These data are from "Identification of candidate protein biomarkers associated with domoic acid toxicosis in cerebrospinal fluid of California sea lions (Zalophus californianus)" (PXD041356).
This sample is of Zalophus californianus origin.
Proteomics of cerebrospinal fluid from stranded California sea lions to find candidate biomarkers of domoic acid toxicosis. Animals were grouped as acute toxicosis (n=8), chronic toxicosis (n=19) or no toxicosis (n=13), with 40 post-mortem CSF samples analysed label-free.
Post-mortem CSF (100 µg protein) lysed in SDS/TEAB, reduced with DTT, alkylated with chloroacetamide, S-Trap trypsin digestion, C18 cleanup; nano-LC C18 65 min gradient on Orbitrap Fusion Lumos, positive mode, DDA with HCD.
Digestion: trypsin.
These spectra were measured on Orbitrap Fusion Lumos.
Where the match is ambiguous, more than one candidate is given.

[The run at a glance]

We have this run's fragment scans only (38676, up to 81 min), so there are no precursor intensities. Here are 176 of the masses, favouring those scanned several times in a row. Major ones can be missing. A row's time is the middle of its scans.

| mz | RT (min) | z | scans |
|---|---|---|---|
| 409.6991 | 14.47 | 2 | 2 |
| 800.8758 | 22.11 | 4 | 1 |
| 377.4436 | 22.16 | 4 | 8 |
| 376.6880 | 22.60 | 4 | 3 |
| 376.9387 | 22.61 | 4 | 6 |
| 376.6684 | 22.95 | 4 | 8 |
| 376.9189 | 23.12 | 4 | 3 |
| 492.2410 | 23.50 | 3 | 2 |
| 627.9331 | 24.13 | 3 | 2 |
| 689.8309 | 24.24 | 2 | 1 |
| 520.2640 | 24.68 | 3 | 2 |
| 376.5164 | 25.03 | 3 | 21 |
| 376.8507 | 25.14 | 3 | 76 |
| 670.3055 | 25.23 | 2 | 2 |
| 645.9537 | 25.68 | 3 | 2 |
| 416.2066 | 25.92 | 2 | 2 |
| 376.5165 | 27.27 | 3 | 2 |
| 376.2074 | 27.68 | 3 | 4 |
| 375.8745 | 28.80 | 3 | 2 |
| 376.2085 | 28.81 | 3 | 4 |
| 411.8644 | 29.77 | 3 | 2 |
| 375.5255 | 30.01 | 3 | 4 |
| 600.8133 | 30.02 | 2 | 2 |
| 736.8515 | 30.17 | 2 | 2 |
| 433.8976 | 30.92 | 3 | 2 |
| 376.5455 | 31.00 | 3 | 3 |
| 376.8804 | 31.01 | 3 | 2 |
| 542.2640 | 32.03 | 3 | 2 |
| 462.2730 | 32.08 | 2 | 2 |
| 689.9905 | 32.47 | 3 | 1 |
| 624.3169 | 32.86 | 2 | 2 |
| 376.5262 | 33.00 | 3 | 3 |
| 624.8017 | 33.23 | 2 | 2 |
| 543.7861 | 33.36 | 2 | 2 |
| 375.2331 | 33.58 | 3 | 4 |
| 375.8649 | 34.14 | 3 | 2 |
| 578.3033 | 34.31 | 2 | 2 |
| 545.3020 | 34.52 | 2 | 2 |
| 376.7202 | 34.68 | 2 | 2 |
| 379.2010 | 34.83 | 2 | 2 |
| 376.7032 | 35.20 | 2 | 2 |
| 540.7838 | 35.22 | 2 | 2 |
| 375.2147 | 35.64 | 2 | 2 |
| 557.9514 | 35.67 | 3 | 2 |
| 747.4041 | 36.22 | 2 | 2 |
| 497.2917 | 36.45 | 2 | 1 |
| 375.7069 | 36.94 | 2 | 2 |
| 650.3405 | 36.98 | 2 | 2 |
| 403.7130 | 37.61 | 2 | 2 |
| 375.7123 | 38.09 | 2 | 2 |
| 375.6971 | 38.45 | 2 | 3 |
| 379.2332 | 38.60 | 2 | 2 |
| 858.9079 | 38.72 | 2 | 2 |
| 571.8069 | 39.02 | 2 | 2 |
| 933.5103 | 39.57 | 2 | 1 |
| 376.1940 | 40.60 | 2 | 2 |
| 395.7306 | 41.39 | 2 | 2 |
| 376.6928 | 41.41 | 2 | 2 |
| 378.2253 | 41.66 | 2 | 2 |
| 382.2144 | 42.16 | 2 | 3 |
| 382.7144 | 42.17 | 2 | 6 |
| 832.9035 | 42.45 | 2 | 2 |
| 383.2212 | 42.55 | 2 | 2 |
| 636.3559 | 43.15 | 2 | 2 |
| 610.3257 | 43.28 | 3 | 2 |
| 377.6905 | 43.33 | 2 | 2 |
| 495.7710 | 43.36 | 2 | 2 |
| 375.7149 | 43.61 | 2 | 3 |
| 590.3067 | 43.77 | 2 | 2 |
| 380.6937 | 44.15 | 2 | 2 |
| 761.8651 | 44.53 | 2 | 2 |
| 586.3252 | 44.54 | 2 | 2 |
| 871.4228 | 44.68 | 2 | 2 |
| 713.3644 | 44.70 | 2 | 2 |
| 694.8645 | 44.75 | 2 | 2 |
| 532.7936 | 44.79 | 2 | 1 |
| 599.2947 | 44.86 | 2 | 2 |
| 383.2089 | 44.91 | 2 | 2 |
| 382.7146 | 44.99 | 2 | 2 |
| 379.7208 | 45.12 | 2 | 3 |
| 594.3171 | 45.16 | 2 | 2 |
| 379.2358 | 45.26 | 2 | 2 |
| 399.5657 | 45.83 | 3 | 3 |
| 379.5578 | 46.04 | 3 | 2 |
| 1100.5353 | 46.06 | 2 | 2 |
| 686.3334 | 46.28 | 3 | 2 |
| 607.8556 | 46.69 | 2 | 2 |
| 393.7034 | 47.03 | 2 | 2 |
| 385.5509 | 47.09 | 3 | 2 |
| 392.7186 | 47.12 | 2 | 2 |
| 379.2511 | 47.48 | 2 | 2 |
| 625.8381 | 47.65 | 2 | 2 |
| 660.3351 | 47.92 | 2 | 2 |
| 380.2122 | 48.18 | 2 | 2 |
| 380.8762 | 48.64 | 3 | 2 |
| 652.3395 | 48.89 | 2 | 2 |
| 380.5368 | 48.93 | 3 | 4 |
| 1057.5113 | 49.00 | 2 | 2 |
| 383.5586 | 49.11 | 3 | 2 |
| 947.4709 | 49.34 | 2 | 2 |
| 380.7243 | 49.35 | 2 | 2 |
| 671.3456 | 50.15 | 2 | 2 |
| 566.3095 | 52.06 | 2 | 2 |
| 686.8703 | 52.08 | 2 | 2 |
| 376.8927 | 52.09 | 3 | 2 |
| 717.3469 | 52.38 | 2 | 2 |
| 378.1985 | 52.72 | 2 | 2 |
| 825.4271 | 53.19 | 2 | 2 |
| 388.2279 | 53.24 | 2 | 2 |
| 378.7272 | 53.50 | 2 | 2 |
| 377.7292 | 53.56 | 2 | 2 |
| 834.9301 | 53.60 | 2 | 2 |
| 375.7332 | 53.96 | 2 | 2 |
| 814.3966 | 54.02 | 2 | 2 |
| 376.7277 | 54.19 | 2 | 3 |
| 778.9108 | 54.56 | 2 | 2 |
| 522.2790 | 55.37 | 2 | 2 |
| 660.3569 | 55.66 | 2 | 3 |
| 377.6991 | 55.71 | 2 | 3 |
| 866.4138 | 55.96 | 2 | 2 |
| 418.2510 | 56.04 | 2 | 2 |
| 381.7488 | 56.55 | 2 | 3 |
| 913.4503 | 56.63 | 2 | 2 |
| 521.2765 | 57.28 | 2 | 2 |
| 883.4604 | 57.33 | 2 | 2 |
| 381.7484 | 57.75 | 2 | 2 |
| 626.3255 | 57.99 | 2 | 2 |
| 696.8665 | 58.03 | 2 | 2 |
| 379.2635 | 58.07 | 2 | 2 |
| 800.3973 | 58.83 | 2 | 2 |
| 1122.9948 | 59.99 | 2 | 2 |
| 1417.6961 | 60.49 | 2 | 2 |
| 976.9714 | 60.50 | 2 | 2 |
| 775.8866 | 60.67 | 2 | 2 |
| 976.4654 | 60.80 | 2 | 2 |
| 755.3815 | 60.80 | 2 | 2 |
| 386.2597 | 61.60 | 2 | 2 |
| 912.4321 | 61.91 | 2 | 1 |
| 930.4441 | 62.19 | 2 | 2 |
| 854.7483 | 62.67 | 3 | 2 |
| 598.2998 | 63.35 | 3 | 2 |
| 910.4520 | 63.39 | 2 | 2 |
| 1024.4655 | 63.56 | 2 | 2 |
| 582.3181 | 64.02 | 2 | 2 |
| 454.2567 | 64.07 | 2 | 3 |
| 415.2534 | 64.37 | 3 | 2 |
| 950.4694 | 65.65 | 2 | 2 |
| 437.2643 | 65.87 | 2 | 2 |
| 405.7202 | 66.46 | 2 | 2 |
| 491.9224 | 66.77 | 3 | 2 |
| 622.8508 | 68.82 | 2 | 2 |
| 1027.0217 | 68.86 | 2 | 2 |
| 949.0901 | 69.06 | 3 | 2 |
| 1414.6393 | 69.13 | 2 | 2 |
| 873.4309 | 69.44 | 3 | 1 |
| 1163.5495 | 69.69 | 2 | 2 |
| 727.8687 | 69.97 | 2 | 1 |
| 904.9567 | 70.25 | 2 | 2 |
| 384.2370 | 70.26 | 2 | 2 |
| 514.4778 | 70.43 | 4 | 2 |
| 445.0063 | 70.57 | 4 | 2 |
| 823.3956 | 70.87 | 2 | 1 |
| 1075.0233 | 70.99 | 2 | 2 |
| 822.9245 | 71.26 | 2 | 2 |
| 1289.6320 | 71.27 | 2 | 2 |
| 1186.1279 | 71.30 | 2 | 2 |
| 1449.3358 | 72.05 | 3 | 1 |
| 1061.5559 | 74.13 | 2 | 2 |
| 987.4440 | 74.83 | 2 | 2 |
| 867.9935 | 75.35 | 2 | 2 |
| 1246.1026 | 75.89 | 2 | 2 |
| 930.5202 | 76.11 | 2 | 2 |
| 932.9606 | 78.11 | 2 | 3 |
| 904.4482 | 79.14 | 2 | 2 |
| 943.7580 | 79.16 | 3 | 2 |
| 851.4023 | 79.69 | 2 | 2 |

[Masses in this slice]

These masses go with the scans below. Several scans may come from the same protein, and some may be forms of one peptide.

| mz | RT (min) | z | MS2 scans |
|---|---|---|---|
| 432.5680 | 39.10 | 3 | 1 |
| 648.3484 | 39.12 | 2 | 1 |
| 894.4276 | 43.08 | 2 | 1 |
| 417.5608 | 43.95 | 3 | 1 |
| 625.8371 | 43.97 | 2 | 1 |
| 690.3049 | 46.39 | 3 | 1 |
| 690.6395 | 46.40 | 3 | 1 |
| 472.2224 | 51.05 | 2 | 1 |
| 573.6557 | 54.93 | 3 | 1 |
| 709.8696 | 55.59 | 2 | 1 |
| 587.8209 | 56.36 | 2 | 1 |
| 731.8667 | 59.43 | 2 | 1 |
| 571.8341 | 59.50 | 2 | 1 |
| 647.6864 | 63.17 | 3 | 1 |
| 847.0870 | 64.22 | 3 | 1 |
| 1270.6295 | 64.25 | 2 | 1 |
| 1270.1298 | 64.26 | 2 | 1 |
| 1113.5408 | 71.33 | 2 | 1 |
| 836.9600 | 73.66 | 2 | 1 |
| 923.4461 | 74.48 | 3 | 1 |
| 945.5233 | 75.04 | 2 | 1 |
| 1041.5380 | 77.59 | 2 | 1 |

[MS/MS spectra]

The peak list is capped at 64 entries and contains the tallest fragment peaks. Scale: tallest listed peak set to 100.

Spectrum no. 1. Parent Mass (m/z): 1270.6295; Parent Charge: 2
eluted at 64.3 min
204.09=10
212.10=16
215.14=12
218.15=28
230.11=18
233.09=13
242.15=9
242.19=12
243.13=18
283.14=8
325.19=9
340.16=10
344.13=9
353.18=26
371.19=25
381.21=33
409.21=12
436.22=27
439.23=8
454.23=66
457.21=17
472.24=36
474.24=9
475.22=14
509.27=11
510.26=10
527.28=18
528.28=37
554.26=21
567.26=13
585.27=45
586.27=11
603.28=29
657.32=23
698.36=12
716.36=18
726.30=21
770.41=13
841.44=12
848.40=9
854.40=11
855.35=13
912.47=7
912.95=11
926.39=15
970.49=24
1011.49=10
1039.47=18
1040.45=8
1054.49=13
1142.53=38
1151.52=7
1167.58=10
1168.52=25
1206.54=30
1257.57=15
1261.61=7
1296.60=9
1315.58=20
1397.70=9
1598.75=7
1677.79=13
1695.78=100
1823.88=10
Peak labels:
y2 +AK: 218.15
y3 +Y: 381.21
y4 +F: 528.28
y5 +E: 657.32
y6 +L: 770.41
y7 +A: 841.44
y8 +E: 970.49
y10 +GD: 1142.53
y11 +D: 1257.57
y15: 1598.75
y16 +P: 1695.78
y16^2: 848.40
y17 +K: 1823.88
b2 +EL: 243.13
b3 +Q: 371.19
b4 +T: 472.24
b5 +M: 603.28
b6 +L: 716.36
b13: 1397.70
y16-18: 1677.79
b3-18: 353.18
b4-18: 454.23
b5-18: 585.27
b6-18: 698.36
a2: 215.14
p-17^2: 1261.61
int PGG: 212.10
int QT: 230.11
int TM: 233.09
int LQ: 242.15
int LK: 242.19
int PGGQ: 340.16
int PGGQV: 439.23
int LQTM: 474.24
int PGGQVD: 554.26
Leading candidate: ELQTMLKPGGQVDGDEALEFYAK isolated at M+1 (almost certain, 99%)
Protein: Inositol 1,4,5-trisphosphate receptor (ITPR1, A0A6J2CJB1)

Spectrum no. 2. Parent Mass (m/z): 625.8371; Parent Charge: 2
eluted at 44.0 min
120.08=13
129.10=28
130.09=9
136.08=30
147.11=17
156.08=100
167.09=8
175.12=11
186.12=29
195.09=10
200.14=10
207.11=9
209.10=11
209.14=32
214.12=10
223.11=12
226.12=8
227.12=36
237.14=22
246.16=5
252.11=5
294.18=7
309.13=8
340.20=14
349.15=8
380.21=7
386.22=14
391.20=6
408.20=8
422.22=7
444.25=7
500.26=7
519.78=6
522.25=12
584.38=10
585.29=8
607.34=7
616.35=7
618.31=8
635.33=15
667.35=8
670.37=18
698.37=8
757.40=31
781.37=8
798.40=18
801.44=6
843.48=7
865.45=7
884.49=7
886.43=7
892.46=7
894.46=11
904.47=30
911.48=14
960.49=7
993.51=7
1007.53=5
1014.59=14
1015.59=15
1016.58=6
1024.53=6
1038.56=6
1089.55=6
Peak labels:
y1 +H: 156.08
y2 +A: 227.12
y3 +L: 340.20
y5 +YI: 616.35
y7 +NI: 843.48
b2 +NV: 214.12
b4 +GH: 408.20
b5 +N: 522.25
b6 +I: 635.33
b7 +Y: 798.40
b8 +I: 911.48
y2-18: 209.10
b6-17: 618.31
b7-17: 781.37
b8-17: 894.46
b9-17: 1007.53
a2: 186.12
a4: 380.21
a6: 607.34
int GHN: 309.13
int NIY: 391.20
int GHNI: 422.22
imm(Y): 136.08
Leading candidate: NVGHNIYILAH (almost certain, 99%)
Protein: Inositol 1,4,5-trisphosphate receptor (ITPR1, A0A6J2CJB1)

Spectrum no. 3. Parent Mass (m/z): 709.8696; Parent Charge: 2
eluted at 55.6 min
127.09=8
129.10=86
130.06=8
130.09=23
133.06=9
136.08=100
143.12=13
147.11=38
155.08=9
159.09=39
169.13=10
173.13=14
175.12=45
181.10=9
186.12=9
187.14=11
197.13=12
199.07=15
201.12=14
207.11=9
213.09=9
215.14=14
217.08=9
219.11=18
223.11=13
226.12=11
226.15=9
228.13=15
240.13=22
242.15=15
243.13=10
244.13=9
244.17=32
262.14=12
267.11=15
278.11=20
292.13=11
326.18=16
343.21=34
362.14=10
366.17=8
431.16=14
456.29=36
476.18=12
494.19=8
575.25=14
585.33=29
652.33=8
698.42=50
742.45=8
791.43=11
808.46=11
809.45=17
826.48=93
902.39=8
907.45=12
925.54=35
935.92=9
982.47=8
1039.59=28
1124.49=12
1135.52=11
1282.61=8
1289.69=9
Peak labels:
y1 +R: 175.12
y3 +PA: 343.21
y4 +L: 456.29
y5 +E: 585.33
y6 +L: 698.42
y7 +Q: 826.48
y8 +V: 925.54
y9 +N: 1039.59
y11 +SY: 1289.69
b2 +ES: 217.08
b4 +YN: 494.19
y3-17: 326.18
y7-18: 808.46
y7-17: 809.45
b2-18: 199.07
b3-18: 362.14
b4-18: 476.18
b5-18: 575.25
int LE-28: 215.14
int VQ: 228.13
int QL: 242.15
int LE: 243.13
int YN: 278.11
imm(Y): 136.08
Leading candidate: ESYNVQLELPAR (almost certain, 99%)
Protein: Nidogen-2 (NID2, A0A6J2B1L6)

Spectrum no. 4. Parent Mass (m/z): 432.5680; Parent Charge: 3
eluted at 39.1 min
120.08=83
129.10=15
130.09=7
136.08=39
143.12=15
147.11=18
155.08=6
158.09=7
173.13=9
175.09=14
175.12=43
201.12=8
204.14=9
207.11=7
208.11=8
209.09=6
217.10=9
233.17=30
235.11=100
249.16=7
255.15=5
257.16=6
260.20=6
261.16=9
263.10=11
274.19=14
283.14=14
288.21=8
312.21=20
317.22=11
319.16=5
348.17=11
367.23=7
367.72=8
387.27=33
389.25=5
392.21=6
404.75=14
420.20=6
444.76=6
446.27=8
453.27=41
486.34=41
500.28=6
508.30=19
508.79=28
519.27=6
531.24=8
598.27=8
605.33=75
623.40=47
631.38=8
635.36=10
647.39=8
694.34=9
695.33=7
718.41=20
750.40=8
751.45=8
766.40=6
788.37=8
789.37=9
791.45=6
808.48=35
Peak labels:
y1 +R: 175.12
y2 +V: 274.19
y3 +I: 387.27
y4 +V: 486.34
y5 +H: 623.40
y5^2: 312.21
y7 +GQ: 808.48
y7^2: 404.75
y8^2 +P: 453.27
b2 +DF: 263.10
y1-17: 158.09
y2-17: 257.16
y6-17^2: 367.72
y7-17: 791.45
y8-17^2: 444.76
y9-17^2: 508.79
a2: 235.11
int PG: 155.08
int QPG: 283.14
int PGQH: 420.20
int PGQHV: 519.27
imm(F): 120.08
Leading candidate: DFQPGQHVIVR (almost certain, 99%)
Protein: Vesicle-fusing ATPase (NSF, A0A6J2FLY2)

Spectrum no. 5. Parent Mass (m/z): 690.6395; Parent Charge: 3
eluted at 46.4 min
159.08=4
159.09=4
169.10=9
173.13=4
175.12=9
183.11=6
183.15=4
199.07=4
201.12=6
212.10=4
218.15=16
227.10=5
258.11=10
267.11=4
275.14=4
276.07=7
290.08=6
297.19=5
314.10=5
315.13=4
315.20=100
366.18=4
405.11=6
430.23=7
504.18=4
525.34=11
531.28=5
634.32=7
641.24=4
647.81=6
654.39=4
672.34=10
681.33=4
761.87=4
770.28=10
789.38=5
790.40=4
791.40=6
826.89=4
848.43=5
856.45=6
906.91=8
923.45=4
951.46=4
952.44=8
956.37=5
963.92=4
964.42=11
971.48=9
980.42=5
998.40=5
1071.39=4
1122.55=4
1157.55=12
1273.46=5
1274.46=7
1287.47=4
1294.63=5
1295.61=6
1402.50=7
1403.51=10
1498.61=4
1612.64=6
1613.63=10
Peak labels:
y2 +AK: 218.15
y3 +P: 315.20
y5 +PI: 525.34
y6 +E: 654.39
y8 +SD: 856.45
y9 +D: 971.48
y10 +W: 1157.55
y11 +H: 1294.63
y11^2: 647.81
y13^2 +VE: 761.87
y16^2 +DC[+57.0215]E: 963.92
b3 +AAD: 258.11
y2-17: 201.12
y3-18: 297.19
int PA: 169.10
int EP: 227.10
int EH: 267.11
int DC[+57.0215]: 276.07
int C[+57.0215]E: 290.08
int VEH: 366.18
int DC[+57.0215]E: 405.11
int DC[+57.0215]EV: 504.18
imm(W): 159.09
y16^2 M+1: 964.42
Leading candidate: AADC[+57.0215]EVEHWDSDEPIPAK isolated at M+1 (almost certain, 99%)
Protein: Glyoxylate reductase/hydroxypyruvate reductase (GRHPR, A0A6J2ETK2)

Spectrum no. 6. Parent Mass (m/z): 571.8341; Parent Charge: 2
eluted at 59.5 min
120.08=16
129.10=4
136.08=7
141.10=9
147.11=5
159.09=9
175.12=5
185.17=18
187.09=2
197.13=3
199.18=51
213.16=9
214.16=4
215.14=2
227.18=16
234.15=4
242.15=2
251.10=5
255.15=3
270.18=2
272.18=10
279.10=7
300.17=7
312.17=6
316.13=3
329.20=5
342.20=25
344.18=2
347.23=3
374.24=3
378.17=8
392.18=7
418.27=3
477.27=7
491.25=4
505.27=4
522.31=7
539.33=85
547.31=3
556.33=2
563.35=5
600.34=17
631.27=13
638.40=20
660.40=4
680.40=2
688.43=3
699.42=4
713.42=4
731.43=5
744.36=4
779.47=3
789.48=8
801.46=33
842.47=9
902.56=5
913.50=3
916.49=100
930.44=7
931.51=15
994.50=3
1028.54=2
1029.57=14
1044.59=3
Peak labels:
y1 +R: 175.12
y2 +P: 272.18
y3 +G: 329.20
y5 +PI: 539.33
y6 +V: 638.40
y7 +Y: 801.46
y8 +D: 916.49
y9 +L: 1029.57
b2 +LL: 227.18
b3 +D: 342.20
b4 +Y: 505.27
y2-17: 255.15
y3-17: 312.17
y5-17: 522.31
a2: 199.18
a4: 477.27
int VP: 197.13
int DY-28: 251.10
int DY: 279.10
int DYV: 378.17
int LDY: 392.18
int LDYV: 491.25
imm(Y): 136.08
Leading candidate: LLDYVPIGPR (almost certain, 99%)
Protein: Vesicle-fusing ATPase (NSF, A0A6J2FLY2)
Probably co-isolated: QLITELVISK/2 at m/z 572.36, with y1 147.11, y2 234.15, b2 242.15, y3 347.23, y6 688.43, y7 789.48, y8 902.56

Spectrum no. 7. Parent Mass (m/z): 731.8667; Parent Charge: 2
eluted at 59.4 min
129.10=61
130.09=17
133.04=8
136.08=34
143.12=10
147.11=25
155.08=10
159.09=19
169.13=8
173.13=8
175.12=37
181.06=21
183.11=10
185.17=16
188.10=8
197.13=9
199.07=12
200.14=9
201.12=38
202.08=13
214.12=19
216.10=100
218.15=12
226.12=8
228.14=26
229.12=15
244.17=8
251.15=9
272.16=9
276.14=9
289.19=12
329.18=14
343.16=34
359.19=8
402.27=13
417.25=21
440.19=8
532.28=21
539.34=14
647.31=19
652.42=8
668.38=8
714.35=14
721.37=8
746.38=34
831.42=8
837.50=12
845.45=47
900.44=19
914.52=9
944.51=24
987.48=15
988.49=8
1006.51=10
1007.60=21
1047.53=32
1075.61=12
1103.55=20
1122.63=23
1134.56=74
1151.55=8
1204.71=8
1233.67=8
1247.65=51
Peak labels:
y1 +R: 175.12
y3 +IE: 417.25
y4 +D: 532.28
y5 +D: 647.31
y6 +V: 746.38
y7 +V: 845.45
y8 +V: 944.51
y9 +C: 1047.53
y10 +S: 1134.56
y11 +L: 1247.65
b2 +SQ: 216.10
b3 +L: 329.18
b2-17: 199.07
a2: 188.10
int LS-28: 173.13
int LS-18: 183.11
int LS: 201.12
int DI: 229.12
Leading candidate: SQLSCVVVDDIER (almost certain, 99%)
Protein: Vesicle-fusing ATPase (NSF, A0A6J2FLY2)

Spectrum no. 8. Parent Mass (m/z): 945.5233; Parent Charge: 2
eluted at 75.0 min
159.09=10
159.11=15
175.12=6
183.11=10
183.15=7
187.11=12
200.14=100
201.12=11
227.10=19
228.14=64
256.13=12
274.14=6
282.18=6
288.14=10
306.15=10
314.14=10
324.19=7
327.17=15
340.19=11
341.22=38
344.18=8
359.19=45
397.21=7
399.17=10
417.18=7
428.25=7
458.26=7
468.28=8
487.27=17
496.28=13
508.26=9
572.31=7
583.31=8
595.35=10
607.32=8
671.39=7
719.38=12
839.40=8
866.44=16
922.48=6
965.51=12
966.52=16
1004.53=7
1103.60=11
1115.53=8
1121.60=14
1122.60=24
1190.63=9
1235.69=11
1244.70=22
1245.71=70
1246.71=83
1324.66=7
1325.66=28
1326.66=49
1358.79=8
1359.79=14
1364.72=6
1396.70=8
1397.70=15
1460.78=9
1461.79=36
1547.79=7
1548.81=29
Peak labels: none
Leading candidate: unassigned
A peptide near this m/z would explain some peaks: NLISPELGVVFFNVPDK/2 at m/z 944.52, with b2 228.14, b3 341.22, y3 359.19, b4 428.25, y4 458.26, y5 572.31, y6 719.38, y7 866.44, y8 965.51, y10 1121.60, y13 1460.78

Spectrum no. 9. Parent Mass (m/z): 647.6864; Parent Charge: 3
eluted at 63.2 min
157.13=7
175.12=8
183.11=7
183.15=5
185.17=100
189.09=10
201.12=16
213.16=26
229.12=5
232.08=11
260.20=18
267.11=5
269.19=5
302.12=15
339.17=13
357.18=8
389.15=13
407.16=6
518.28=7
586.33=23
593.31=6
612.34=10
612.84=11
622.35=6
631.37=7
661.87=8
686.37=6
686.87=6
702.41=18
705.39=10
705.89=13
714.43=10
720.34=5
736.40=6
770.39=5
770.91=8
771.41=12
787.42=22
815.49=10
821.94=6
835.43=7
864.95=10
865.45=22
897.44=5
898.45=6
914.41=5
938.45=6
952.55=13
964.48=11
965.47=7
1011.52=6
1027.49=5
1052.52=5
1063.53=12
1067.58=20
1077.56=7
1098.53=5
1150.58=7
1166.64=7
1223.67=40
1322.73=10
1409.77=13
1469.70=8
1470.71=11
Peak labels:
y2 +IK: 260.20
y4 +EE: 518.28
y5 +L: 631.37
y6 +A: 702.41
y7 +L: 815.49
y8 +H: 952.55
y9 +D: 1067.58
y10 +V: 1166.64
y11 +G: 1223.67
y11^2: 612.34
y12 +V: 1322.73
y12^2: 661.87
y13 +S: 1409.77
y13^2: 705.39
y14^2 +M: 770.91
y16^2 +ST: 864.95
b2 +VI: 213.16
a2: 185.17
int IS-18: 183.11
int ST: 189.09
int IS: 201.12
int STMS: 407.16
y11^2 M+1: 612.84
y13^2 M+1: 705.89
y14^2 M+1: 771.41
Leading candidate: VISTMSVGVDHLALEEIK (almost certain, 99%)
Protein: Glyoxylate reductase/hydroxypyruvate reductase (GRHPR, A0A6J2ETK2)

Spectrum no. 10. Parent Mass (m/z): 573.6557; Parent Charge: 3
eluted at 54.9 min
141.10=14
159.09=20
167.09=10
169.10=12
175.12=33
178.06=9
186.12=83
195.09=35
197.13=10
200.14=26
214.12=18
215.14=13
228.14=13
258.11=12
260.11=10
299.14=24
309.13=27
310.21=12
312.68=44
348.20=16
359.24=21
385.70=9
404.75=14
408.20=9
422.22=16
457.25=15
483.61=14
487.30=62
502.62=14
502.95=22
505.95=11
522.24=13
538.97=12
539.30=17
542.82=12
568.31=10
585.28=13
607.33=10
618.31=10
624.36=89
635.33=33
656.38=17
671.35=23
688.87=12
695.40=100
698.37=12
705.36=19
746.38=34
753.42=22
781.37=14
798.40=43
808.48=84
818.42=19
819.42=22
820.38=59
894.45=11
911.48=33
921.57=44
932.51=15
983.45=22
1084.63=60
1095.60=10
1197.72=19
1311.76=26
Compared with scan 2, the neutral mass is about 468.29 Da heavier. Shared peaks include that scan's b2, b4, b5, b6, b7 and b8. Moved by the same mass: that scan's y1 to 624.36 (y5 here), y2 to 695.40 (y6 here), y3 to 808.48 (y7 here), y5 to 1084.63 (y9 here), y7 to 1311.76 (y11 here).
Peak labels:
y1 +R: 175.12
y3 +LA: 359.24
y4 +Q: 487.30
y5 +H: 624.36
y5^2: 312.68
y6 +A: 695.40
y6^2: 348.20
y7 +L: 808.48
y7^2: 404.75
y8 +I: 921.57
y9 +Y: 1084.63
y9^2: 542.82
y10 +I: 1197.72
y11 +N: 1311.76
y11^2: 656.38
y12^3 +H: 483.61
y13^2 +G: 753.42
y13^3: 502.62
b2 +NV: 214.12
b4 +GH: 408.20
b5 +N: 522.24
b6 +I: 635.33
b7 +Y: 798.40
b8 +I: 911.48
b10 +LA: 1095.60
y5-17: 607.33
b6-17: 618.31
b7-17: 781.37
b8-17: 894.45
b10-18^2: 539.30
a2: 186.12
int GH-28: 167.09
int GH: 195.09
int NI-28: 200.14
int NI: 228.14
int GHN: 309.13
int GHNI: 422.22
y13^3 M+1: 502.95
Leading candidate: NVGHNIYILAHQLAR (almost certain, 99%)
Protein: Inositol 1,4,5-trisphosphate receptor (ITPR1, A0A6J2CJB1)

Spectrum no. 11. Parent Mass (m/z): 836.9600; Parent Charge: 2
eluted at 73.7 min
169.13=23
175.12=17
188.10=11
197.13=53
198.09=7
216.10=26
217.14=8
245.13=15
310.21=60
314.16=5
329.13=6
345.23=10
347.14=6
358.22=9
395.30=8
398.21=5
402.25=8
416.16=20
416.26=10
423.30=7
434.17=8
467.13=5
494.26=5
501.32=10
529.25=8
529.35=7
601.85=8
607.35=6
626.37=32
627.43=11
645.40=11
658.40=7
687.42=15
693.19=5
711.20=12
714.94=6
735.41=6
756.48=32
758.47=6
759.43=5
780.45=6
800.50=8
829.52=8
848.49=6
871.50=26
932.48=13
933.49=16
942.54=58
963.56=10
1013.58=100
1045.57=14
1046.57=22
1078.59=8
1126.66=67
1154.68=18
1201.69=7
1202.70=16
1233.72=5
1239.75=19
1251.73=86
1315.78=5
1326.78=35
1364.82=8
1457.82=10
Peak labels:
y1 +R: 175.12
y3 +GL: 345.23
y4 +A: 416.26
y5 +L: 529.35
y7 +NL: 756.48
y8 +D: 871.50
y9 +A: 942.54
y10 +A: 1013.58
y11 +L: 1126.66
y12 +L: 1239.75
y13 +S: 1326.78
y14 +M: 1457.82
b2 +NT: 216.10
b3 +M: 347.14
b4 +S: 434.17
b2-18: 198.09
b3-18: 329.13
b4-18: 416.16
b5-18: 529.25
a2: 188.10
Leading candidate: NTMSLLAADNLLAGLR (almost certain, 99%)
Protein: Glyoxylate reductase/hydroxypyruvate reductase (GRHPR, A0A6J2ETK2)

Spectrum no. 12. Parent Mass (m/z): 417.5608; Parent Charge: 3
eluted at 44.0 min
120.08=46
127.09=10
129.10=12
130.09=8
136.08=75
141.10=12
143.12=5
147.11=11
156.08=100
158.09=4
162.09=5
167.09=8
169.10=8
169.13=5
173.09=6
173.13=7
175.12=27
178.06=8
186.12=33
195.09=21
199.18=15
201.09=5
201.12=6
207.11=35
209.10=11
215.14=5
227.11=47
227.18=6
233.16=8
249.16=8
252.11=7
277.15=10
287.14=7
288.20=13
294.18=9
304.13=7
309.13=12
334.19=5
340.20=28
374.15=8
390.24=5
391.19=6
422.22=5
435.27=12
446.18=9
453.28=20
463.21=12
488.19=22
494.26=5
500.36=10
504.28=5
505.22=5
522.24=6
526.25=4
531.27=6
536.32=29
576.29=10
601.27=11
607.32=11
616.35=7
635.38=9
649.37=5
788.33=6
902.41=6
Same neutral mass as scan 2, in a different charge state and at about the same time. The peaks in common include scan 2's b5, y1, y2, y3 and y5.
Peak labels:
y1 +H: 156.08
y2 +A: 227.11
y3 +L: 340.20
y4 +I: 453.28
y5 +Y: 616.35
b5: 522.24
y2-18: 209.10
y4-18: 435.27
b5-17: 505.22
a2: 186.12
int GHN: 309.13
int IYI: 390.24
int NIY: 391.19
int GHNI: 422.22
imm(Y): 136.08
Leading candidate: NVGHNIYILAH (almost certain, 99%)
Protein: Inositol 1,4,5-trisphosphate receptor (ITPR1, A0A6J2CJB1)

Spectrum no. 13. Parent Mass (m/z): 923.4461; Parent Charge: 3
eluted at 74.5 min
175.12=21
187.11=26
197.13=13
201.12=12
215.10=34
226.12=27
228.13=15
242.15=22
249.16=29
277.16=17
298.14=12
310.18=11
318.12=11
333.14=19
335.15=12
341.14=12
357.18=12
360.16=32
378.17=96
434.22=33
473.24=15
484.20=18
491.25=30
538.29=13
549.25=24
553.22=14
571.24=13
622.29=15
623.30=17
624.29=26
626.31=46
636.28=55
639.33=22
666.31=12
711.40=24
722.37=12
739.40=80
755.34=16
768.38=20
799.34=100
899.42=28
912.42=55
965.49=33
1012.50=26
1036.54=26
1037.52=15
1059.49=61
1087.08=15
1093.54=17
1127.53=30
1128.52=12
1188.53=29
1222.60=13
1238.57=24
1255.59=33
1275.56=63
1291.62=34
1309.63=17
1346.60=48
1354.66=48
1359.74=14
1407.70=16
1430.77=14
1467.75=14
Peak labels:
y1 +R: 175.12
y2 +C[+57.0215]: 335.15
y3 +V: 434.22
y4 +D: 549.25
y5 +S: 636.28
y6 +Y: 799.34
y7 +L: 912.42
y8 +F: 1059.49
y9 +E: 1188.53
y10 +S: 1275.56
y11 +A: 1346.60
b6: 626.31
b7 +L: 739.40
b9 +PE: 965.49
b10 +A: 1036.54
b11 +G: 1093.54
b12 +E: 1222.60
b13 +S: 1309.63
y2-17: 318.12
b7-17: 722.37
b13-18: 1291.62
a7: 711.40
int SL: 201.12
int LY-28: 249.16
int LY: 277.16
int PEA: 298.14
int PNE: 341.14
int PEAGE: 484.20
int PEAGES: 571.24
Leading candidate: LPNETALPEAGESLASEFLYSDVC[+57.0215]R (almost certain, 98%)
Protein: Inositol 1,4,5-trisphosphate receptor (ITPR1, A0A6J2CJB1)
Probably co-isolated: DVYIVQDLMETDLYK/2 at m/z 922.96, with b2 215.10, y2 310.18, b3 378.17, b4 491.25, y4 538.29, y5 639.33, y6 768.38, y7 899.42, y8 1012.50, y9 1127.53, y10 1255.59, y11 1354.66

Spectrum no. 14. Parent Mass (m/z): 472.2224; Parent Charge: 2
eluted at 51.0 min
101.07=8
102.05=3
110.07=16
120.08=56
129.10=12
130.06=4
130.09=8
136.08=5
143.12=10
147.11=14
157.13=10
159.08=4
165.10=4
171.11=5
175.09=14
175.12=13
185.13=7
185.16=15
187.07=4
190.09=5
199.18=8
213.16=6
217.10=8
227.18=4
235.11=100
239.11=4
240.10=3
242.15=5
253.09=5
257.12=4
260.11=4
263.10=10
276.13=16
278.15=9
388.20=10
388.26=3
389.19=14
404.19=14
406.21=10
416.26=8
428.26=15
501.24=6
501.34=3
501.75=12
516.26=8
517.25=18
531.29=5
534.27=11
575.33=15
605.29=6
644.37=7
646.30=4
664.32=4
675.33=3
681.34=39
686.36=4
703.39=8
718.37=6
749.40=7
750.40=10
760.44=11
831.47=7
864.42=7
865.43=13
Peak labels:
y1 +K: 147.11
y2 +M: 278.15
y3 +Q: 406.21
y4 +Q: 534.27
y5 +F: 681.34
b2 +DF: 263.10
y1-18: 129.10
y1-17: 130.09
y3-18: 388.20
y3-17: 389.19
y4-18: 516.26
y4-17: 517.25
y5-17: 664.32
a2: 235.11
int QQ: 257.12
int QM: 260.11
int FQ: 276.13
int FQQ: 404.19
imm(Q): 101.07
imm(F): 120.08
Leading candidate: DFFQQMK (almost certain, 99%)
Protein: Glyoxylate reductase/hydroxypyruvate reductase (GRHPR, A0A6J2ETK2)

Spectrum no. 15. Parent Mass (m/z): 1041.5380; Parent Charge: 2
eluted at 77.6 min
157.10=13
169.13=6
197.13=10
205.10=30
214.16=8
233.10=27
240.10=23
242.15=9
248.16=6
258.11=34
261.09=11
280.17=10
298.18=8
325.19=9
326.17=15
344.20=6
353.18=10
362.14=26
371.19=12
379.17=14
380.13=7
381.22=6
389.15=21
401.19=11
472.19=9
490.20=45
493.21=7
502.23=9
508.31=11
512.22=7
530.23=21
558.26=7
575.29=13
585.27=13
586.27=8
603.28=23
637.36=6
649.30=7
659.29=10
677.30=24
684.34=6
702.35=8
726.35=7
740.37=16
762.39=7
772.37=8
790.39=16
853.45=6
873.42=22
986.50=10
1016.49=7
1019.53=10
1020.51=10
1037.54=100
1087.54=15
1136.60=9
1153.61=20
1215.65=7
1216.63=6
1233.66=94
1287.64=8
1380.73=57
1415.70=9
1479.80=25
Peak labels:
y2 +TK: 248.16
y4 +FL: 508.31
y5 +E: 637.36
y6 +C: 740.37
y7 +I: 853.45
y9 +PS: 1037.54
y10 +V: 1136.60
y11 +P: 1233.66
y12 +F: 1380.73
y13 +V: 1479.80
b2 +TM: 233.10
b3 +E: 362.14
b4 +Q: 490.20
b5 +I: 603.28
b6 +V: 702.35
y9-18: 1019.53
y9-17: 1020.51
y11-18: 1215.65
y11-17: 1216.63
b4-18: 472.19
b5-18: 585.27
b6-18: 684.34
a2: 205.10
a5: 575.29
int PV-28: 169.13
int PV: 197.13
int QI-28: 214.16
int EQ-18: 240.10
int QI: 242.15
int EQ: 258.11
int ME: 261.09
int PSI-18: 280.17
int PSI: 298.18
int VFP: 344.20
int EQI-18: 353.18
int EQI: 371.19
int CEF: 380.13
int PVPS: 381.22
int MEQ: 389.15
int PSIC: 401.19
int ICEF: 493.21
int MEQI: 502.23
int PSICE: 530.23
int PSICEF: 677.30
Leading candidate: TMEQIVFPVPSICEFLTK (almost certain, 99%)
Protein: Inositol 1,4,5-trisphosphate receptor (ITPR1, A0A6J2CJB1)

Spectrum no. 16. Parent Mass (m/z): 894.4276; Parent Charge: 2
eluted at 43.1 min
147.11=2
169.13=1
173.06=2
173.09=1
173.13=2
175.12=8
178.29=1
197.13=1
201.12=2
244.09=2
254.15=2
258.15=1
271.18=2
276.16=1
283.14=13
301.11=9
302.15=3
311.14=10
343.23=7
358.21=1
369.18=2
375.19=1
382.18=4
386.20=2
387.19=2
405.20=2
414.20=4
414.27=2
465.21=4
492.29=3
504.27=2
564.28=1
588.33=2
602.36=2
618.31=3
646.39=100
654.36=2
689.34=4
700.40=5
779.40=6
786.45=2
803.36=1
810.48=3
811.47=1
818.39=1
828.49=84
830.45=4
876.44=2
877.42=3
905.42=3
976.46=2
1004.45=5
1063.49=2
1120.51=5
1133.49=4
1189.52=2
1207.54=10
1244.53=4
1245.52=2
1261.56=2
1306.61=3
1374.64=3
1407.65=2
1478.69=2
Peak labels:
y1 +K: 147.11
y3 +PV: 343.23
y4 +A: 414.27
y6 +SS: 588.33
y10: 1004.45
y11 +E: 1133.49
y12 +Q: 1261.56
y13 +L: 1374.64
b2 +GD: 173.06
b3 +Q: 301.11
b4 +L: 414.20
y9-18^2: 465.21
y12-17: 1244.53
a4: 386.20
Leading candidate: GDQLLQEGDDESSAPVK (highly likely, 90%)
Protein: Nidogen-2 (NID2, A0A6J2B1L6)
Probably co-isolated: YFATVSGSASEANVEEK/2 at m/z 894.92, with y2 276.16, b2 311.14, b3 382.18, y3 405.20, y4 504.27, y5 618.31, y6 689.34, y7 818.39, y8 905.42, y9 976.46, y10 1063.49, y11 1120.51, y12 1207.54, y13 1306.61, y15 1478.69

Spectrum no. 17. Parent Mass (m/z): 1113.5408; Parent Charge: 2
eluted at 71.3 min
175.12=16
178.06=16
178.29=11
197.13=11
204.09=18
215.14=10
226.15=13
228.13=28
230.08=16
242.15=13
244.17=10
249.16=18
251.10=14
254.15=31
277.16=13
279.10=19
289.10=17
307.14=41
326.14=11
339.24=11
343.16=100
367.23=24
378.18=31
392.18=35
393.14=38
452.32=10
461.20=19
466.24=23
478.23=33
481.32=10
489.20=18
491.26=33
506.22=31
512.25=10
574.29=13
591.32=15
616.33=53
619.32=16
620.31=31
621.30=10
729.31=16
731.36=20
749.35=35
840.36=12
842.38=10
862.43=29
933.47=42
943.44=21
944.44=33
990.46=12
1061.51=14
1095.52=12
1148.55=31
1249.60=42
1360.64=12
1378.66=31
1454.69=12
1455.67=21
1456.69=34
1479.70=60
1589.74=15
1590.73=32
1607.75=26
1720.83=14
Peak labels:
y2 +C[+57.0215]K: 307.14
y3 +A: 378.18
y4 +L: 491.26
y5 +E: 620.31
y6 +E: 749.35
y7 +L: 862.43
y8 +A: 933.47
y9 +Q: 1061.51
y10 +S: 1148.55
y11 +T: 1249.60
y12 +E: 1378.66
y13 +T: 1479.70
y14 +Q: 1607.75
y15 +L: 1720.83
b2 +LN: 228.13
b3 +D: 343.16
b4 +Y: 506.22
b5 +L: 619.32
y12-18: 1360.64
y13-18^2: 731.36
y14-17: 1590.73
b3-17: 326.14
b4-17: 489.20
b14-17: 1589.74
a4: 478.23
int ND: 230.08
int LQ: 242.15
int YL-28: 249.16
int DY-28: 251.10
int YL: 277.16
int DY: 279.10
int DYL: 392.18
int NDY: 393.14
Leading candidate: LNDYLQTETSQALEELAC[+57.0215]K (almost certain, 99%)
Protein: Alpha-ketoglutarate-dependent dioxygenase FTO (FTO, A0A6J2F0K6)

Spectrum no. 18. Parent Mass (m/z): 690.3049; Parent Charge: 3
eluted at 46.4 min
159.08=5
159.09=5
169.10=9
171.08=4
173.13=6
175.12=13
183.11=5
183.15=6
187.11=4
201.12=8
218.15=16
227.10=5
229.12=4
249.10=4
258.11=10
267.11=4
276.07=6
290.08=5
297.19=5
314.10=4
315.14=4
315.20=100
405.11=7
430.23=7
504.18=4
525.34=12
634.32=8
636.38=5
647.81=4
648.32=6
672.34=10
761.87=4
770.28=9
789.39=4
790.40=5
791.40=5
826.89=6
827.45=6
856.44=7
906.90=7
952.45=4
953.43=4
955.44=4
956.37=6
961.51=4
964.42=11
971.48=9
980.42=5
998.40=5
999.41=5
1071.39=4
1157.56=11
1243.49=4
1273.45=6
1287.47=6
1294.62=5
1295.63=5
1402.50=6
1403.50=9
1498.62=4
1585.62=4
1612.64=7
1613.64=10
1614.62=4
Peak labels:
y2 +AK: 218.15
y3 +P: 315.20
y5 +PI: 525.34
y8 +SDE: 856.44
y9 +D: 971.48
y10 +W: 1157.56
y11 +H: 1294.62
y11^2: 647.81
y13^2 +VE: 761.87
b3 +AAD: 258.11
y2-17: 201.12
y3-18: 297.19
y6-18: 636.38
int PA: 169.10
int EP: 227.10
int EV: 229.12
int EH-18: 249.10
int EH: 267.11
int DC[+57.0215]: 276.07
int C[+57.0215]E: 290.08
int DC[+57.0215]E: 405.11
int DC[+57.0215]EV: 504.18
imm(W): 159.09
y11^2 M+1: 648.32
Leading candidate: AADC[+57.0215]EVEHWDSDEPIPAK (almost certain, 99%)
Protein: Glyoxylate reductase/hydroxypyruvate reductase (GRHPR, A0A6J2ETK2)

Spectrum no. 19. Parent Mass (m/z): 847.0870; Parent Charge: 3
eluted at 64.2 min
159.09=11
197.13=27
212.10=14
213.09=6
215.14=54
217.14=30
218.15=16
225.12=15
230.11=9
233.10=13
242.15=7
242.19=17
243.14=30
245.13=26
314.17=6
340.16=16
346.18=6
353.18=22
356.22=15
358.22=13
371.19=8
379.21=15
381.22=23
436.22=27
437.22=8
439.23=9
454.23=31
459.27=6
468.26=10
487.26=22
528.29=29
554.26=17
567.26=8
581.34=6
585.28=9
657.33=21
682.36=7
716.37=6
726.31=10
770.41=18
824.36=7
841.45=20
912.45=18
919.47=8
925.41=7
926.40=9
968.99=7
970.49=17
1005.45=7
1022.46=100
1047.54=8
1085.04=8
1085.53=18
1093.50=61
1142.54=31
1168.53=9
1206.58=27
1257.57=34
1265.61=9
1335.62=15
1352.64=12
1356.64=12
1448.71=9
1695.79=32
Peak labels:
y2 +AK: 218.15
y3 +Y: 381.22
y4 +F: 528.29
y5 +E: 657.33
y6 +L: 770.41
y7 +A: 841.45
y8 +E: 970.49
y9 +D: 1085.53
y10 +G: 1142.54
y11 +D: 1257.57
y12 +V: 1356.64
y16: 1695.79
y17^2 +K: 912.45
y18^2 +L: 968.99
y20^2 +TM: 1085.04
b2 +EL: 243.14
b3 +Q: 371.19
b6 +TML: 716.37
b2-18: 225.12
b3-18: 353.18
b4-18: 454.23
b5-18: 585.28
a2: 215.14
int PGG: 212.10
int QT: 230.11
int TM: 233.10
int LQ: 242.15
int LK: 242.19
int EAL: 314.17
int PGGQ: 340.16
int TML: 346.18
int PGGQV: 439.23
int PGGQVD: 554.26
Leading candidate: ELQTMLKPGGQVDGDEALEFYAK (almost certain, 99%)
Protein: Inositol 1,4,5-trisphosphate receptor (ITPR1, A0A6J2CJB1)
Probably co-isolated: MILEIAPTSENDFGR/2 at m/z 846.92, with b2 245.13, b3 358.22, y3 379.21, b4 487.26, y7 824.36, y8 925.41, y9 1022.46, y10 1093.50, y11 1206.58, y12 1335.62, y13 1448.71

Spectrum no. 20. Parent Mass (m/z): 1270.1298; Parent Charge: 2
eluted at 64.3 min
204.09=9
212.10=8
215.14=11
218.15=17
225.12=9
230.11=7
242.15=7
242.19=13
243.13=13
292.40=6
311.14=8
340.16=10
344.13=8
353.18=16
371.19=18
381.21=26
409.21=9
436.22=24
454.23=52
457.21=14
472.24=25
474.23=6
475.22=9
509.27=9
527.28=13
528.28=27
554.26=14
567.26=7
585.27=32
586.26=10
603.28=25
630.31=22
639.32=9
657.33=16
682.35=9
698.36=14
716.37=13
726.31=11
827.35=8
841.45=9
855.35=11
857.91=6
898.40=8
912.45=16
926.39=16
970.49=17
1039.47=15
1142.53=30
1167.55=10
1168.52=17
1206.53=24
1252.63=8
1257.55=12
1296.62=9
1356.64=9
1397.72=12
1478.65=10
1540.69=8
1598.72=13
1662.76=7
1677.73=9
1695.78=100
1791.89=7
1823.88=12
The same neutral mass as scan 19, at another charge and at about the same time. Shared peaks include scan 19's y5, y7, y8, y10, y11, y12, y16 and y17^2.
Peak labels:
y2 +AK: 218.15
y3 +Y: 381.21
y4 +F: 528.28
y5 +E: 657.33
y7 +AL: 841.45
y8 +E: 970.49
y10 +GD: 1142.53
y11 +D: 1257.55
y12 +V: 1356.64
y15 +GGQ: 1598.72
y16 +P: 1695.78
y17 +K: 1823.88
y17^2: 912.45
b2 +EL: 243.13
b3 +Q: 371.19
b4 +T: 472.24
b5 +M: 603.28
b6 +L: 716.37
b13: 1397.72
y5-18: 639.32
b2-18: 225.12
b3-18: 353.18
b4-18: 454.23
b5-18: 585.27
b5-17: 586.26
b6-18: 698.36
a2: 215.14
int PGG: 212.10
int QT: 230.11
int LQ: 242.15
int LK: 242.19
int FY: 311.14
int PGGQ: 340.16
int PGGQVD: 554.26
Leading candidate: ELQTMLKPGGQVDGDEALEFYAK (almost certain, 99%)
Protein: Inositol 1,4,5-trisphosphate receptor (ITPR1, A0A6J2CJB1)

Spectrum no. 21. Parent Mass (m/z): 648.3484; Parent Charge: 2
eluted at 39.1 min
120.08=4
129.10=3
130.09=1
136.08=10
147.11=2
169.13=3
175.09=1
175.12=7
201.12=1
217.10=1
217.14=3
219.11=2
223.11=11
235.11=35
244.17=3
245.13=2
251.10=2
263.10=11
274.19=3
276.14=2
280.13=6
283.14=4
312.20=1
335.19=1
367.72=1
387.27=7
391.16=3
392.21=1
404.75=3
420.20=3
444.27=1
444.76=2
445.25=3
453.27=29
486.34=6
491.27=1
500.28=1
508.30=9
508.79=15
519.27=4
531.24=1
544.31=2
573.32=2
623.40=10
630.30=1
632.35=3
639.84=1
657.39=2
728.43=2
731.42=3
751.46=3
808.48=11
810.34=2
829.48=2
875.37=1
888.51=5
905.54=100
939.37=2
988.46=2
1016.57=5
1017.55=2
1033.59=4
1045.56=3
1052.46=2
Same neutral mass as scan 4, in a different charge state and at about the same time. Recurring here: that scan's y2, y3, y4, y5, y5^2, y7, y7^2 and y8^2.
Peak labels:
y1 +R: 175.12
y2 +V: 274.19
y3 +I: 387.27
y4 +V: 486.34
y5 +H: 623.40
y5^2: 312.20
y6 +Q: 751.46
y7 +G: 808.48
y7^2: 404.75
y8 +P: 905.54
y8^2: 453.27
y9 +Q: 1033.59
b2 +DF: 263.10
b3 +Q: 391.16
y6-17^2: 367.72
y8-17: 888.51
y8-17^2: 444.76
y9-17: 1016.57
y9-17^2: 508.79
a2: 235.11
p-17^2: 639.84
int FQ: 276.14
int QPG: 283.14
int PGQH: 420.20
int PGQHV: 519.27
int PGQHVI: 632.35
imm(F): 120.08
Leading candidate: DFQPGQHVIVR (almost certain, 99%)
Protein: Vesicle-fusing ATPase (NSF, A0A6J2FLY2)

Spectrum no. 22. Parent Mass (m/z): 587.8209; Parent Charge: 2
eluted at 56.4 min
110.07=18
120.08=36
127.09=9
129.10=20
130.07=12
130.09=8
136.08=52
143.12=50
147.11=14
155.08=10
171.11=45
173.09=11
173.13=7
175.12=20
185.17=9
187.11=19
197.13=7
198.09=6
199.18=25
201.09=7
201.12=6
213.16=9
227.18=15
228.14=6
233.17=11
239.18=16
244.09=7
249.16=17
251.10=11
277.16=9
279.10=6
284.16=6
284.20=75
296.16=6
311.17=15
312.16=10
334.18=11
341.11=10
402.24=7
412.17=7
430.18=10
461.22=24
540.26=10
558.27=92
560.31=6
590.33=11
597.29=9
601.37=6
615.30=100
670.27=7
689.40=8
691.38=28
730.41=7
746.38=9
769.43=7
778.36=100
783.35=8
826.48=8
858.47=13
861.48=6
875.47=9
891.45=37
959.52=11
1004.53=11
Peak labels:
y1 +K: 147.11
y5: 461.22
y6 +P: 558.27
y7 +G: 615.30
y8 +Y: 778.36
y9 +L: 891.45
y10 +L: 1004.53
b2 +GI: 171.11
b3 +L: 284.20
y1-18: 129.10
y1-17: 130.09
y2-17: 187.11
a2: 143.12
int GP-28: 127.09
int GP: 155.08
int IL-28: 199.18
int IL: 227.18
int LY-28: 249.16
int LY: 277.16
int LYG: 334.18
int PPGCG: 412.17
imm(Y): 136.08
Leading candidate: GILLYGPPGCGK (almost certain, 99%)
Protein: Vesicle-fusing ATPase (NSF, A0A6J2FLY2)

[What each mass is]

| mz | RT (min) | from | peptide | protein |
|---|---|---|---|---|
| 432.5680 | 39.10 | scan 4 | DFQPGQHVIVR | NSF |
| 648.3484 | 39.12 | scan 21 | DFQPGQHVIVR | NSF |
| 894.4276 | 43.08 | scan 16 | GDQLLQEGDDESSAPVK | NID2 |
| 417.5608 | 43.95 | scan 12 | NVGHNIYILAH | ITPR1 |
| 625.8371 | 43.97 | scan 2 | NVGHNIYILAH | ITPR1 |
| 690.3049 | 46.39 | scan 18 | AADC[+57.0215]EVEHWDSDEPIPAK | GRHPR |
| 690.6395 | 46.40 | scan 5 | AADC[+57.0215]EVEHWDSDEPIPAK isolated at M+1 | GRHPR |
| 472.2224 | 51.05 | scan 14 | DFFQQMK | GRHPR |
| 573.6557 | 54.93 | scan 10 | NVGHNIYILAHQLAR | ITPR1 |
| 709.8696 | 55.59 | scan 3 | ESYNVQLELPAR | NID2 |
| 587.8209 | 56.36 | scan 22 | GILLYGPPGCGK | NSF |
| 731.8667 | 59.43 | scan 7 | SQLSCVVVDDIER | NSF |
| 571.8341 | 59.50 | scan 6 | LLDYVPIGPR | NSF |
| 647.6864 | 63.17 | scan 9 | VISTMSVGVDHLALEEIK | GRHPR |
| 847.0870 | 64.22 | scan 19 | ELQTMLKPGGQVDGDEALEFYAK | ITPR1 |
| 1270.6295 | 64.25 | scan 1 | ELQTMLKPGGQVDGDEALEFYAK isolated at M+1 | ITPR1 |
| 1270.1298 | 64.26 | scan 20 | ELQTMLKPGGQVDGDEALEFYAK | ITPR1 |
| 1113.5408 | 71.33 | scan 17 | LNDYLQTETSQALEELAC[+57.0215]K | FTO |
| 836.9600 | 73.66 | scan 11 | NTMSLLAADNLLAGLR | GRHPR |
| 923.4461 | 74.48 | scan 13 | LPNETALPEAGESLASEFLYSDVC[+57.0215]R | ITPR1 |
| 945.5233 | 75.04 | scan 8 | unassigned | - |
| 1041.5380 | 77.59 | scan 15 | TMEQIVFPVPSICEFLTK | ITPR1 |

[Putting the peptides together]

- Scans 1, 2, 10, 12, 13, 15, 19 and 20: 5 peptides of Inositol 1,4,5-trisphosphate receptor (ITPR1, A0A6J2CJB1). These scans cover residues 2135-2149, 2153-2175, 2188-2205 and 2458-2482 of its 2734 residues.
- Scans 3 and 16: 2 peptides of Nidogen-2 (NID2, A0A6J2B1L6). These scans cover residues 117-133 and 287-298 of its 1468 residues.
- Scans 4, 6, 7, 21 and 22: 4 peptides of Vesicle-fusing ATPase (NSF, A0A6J2FLY2). These scans cover residues 37-47, 264-275 and 604-626 of its 761 residues.
- Scans 5, 9, 11, 14 and 18: 4 peptides of Glyoxylate reductase/hydroxypyruvate reductase (GRHPR, A0A6J2ETK2). These scans cover residues 26-43, 77-94, 229-235 and 303-318 of its 328 residues.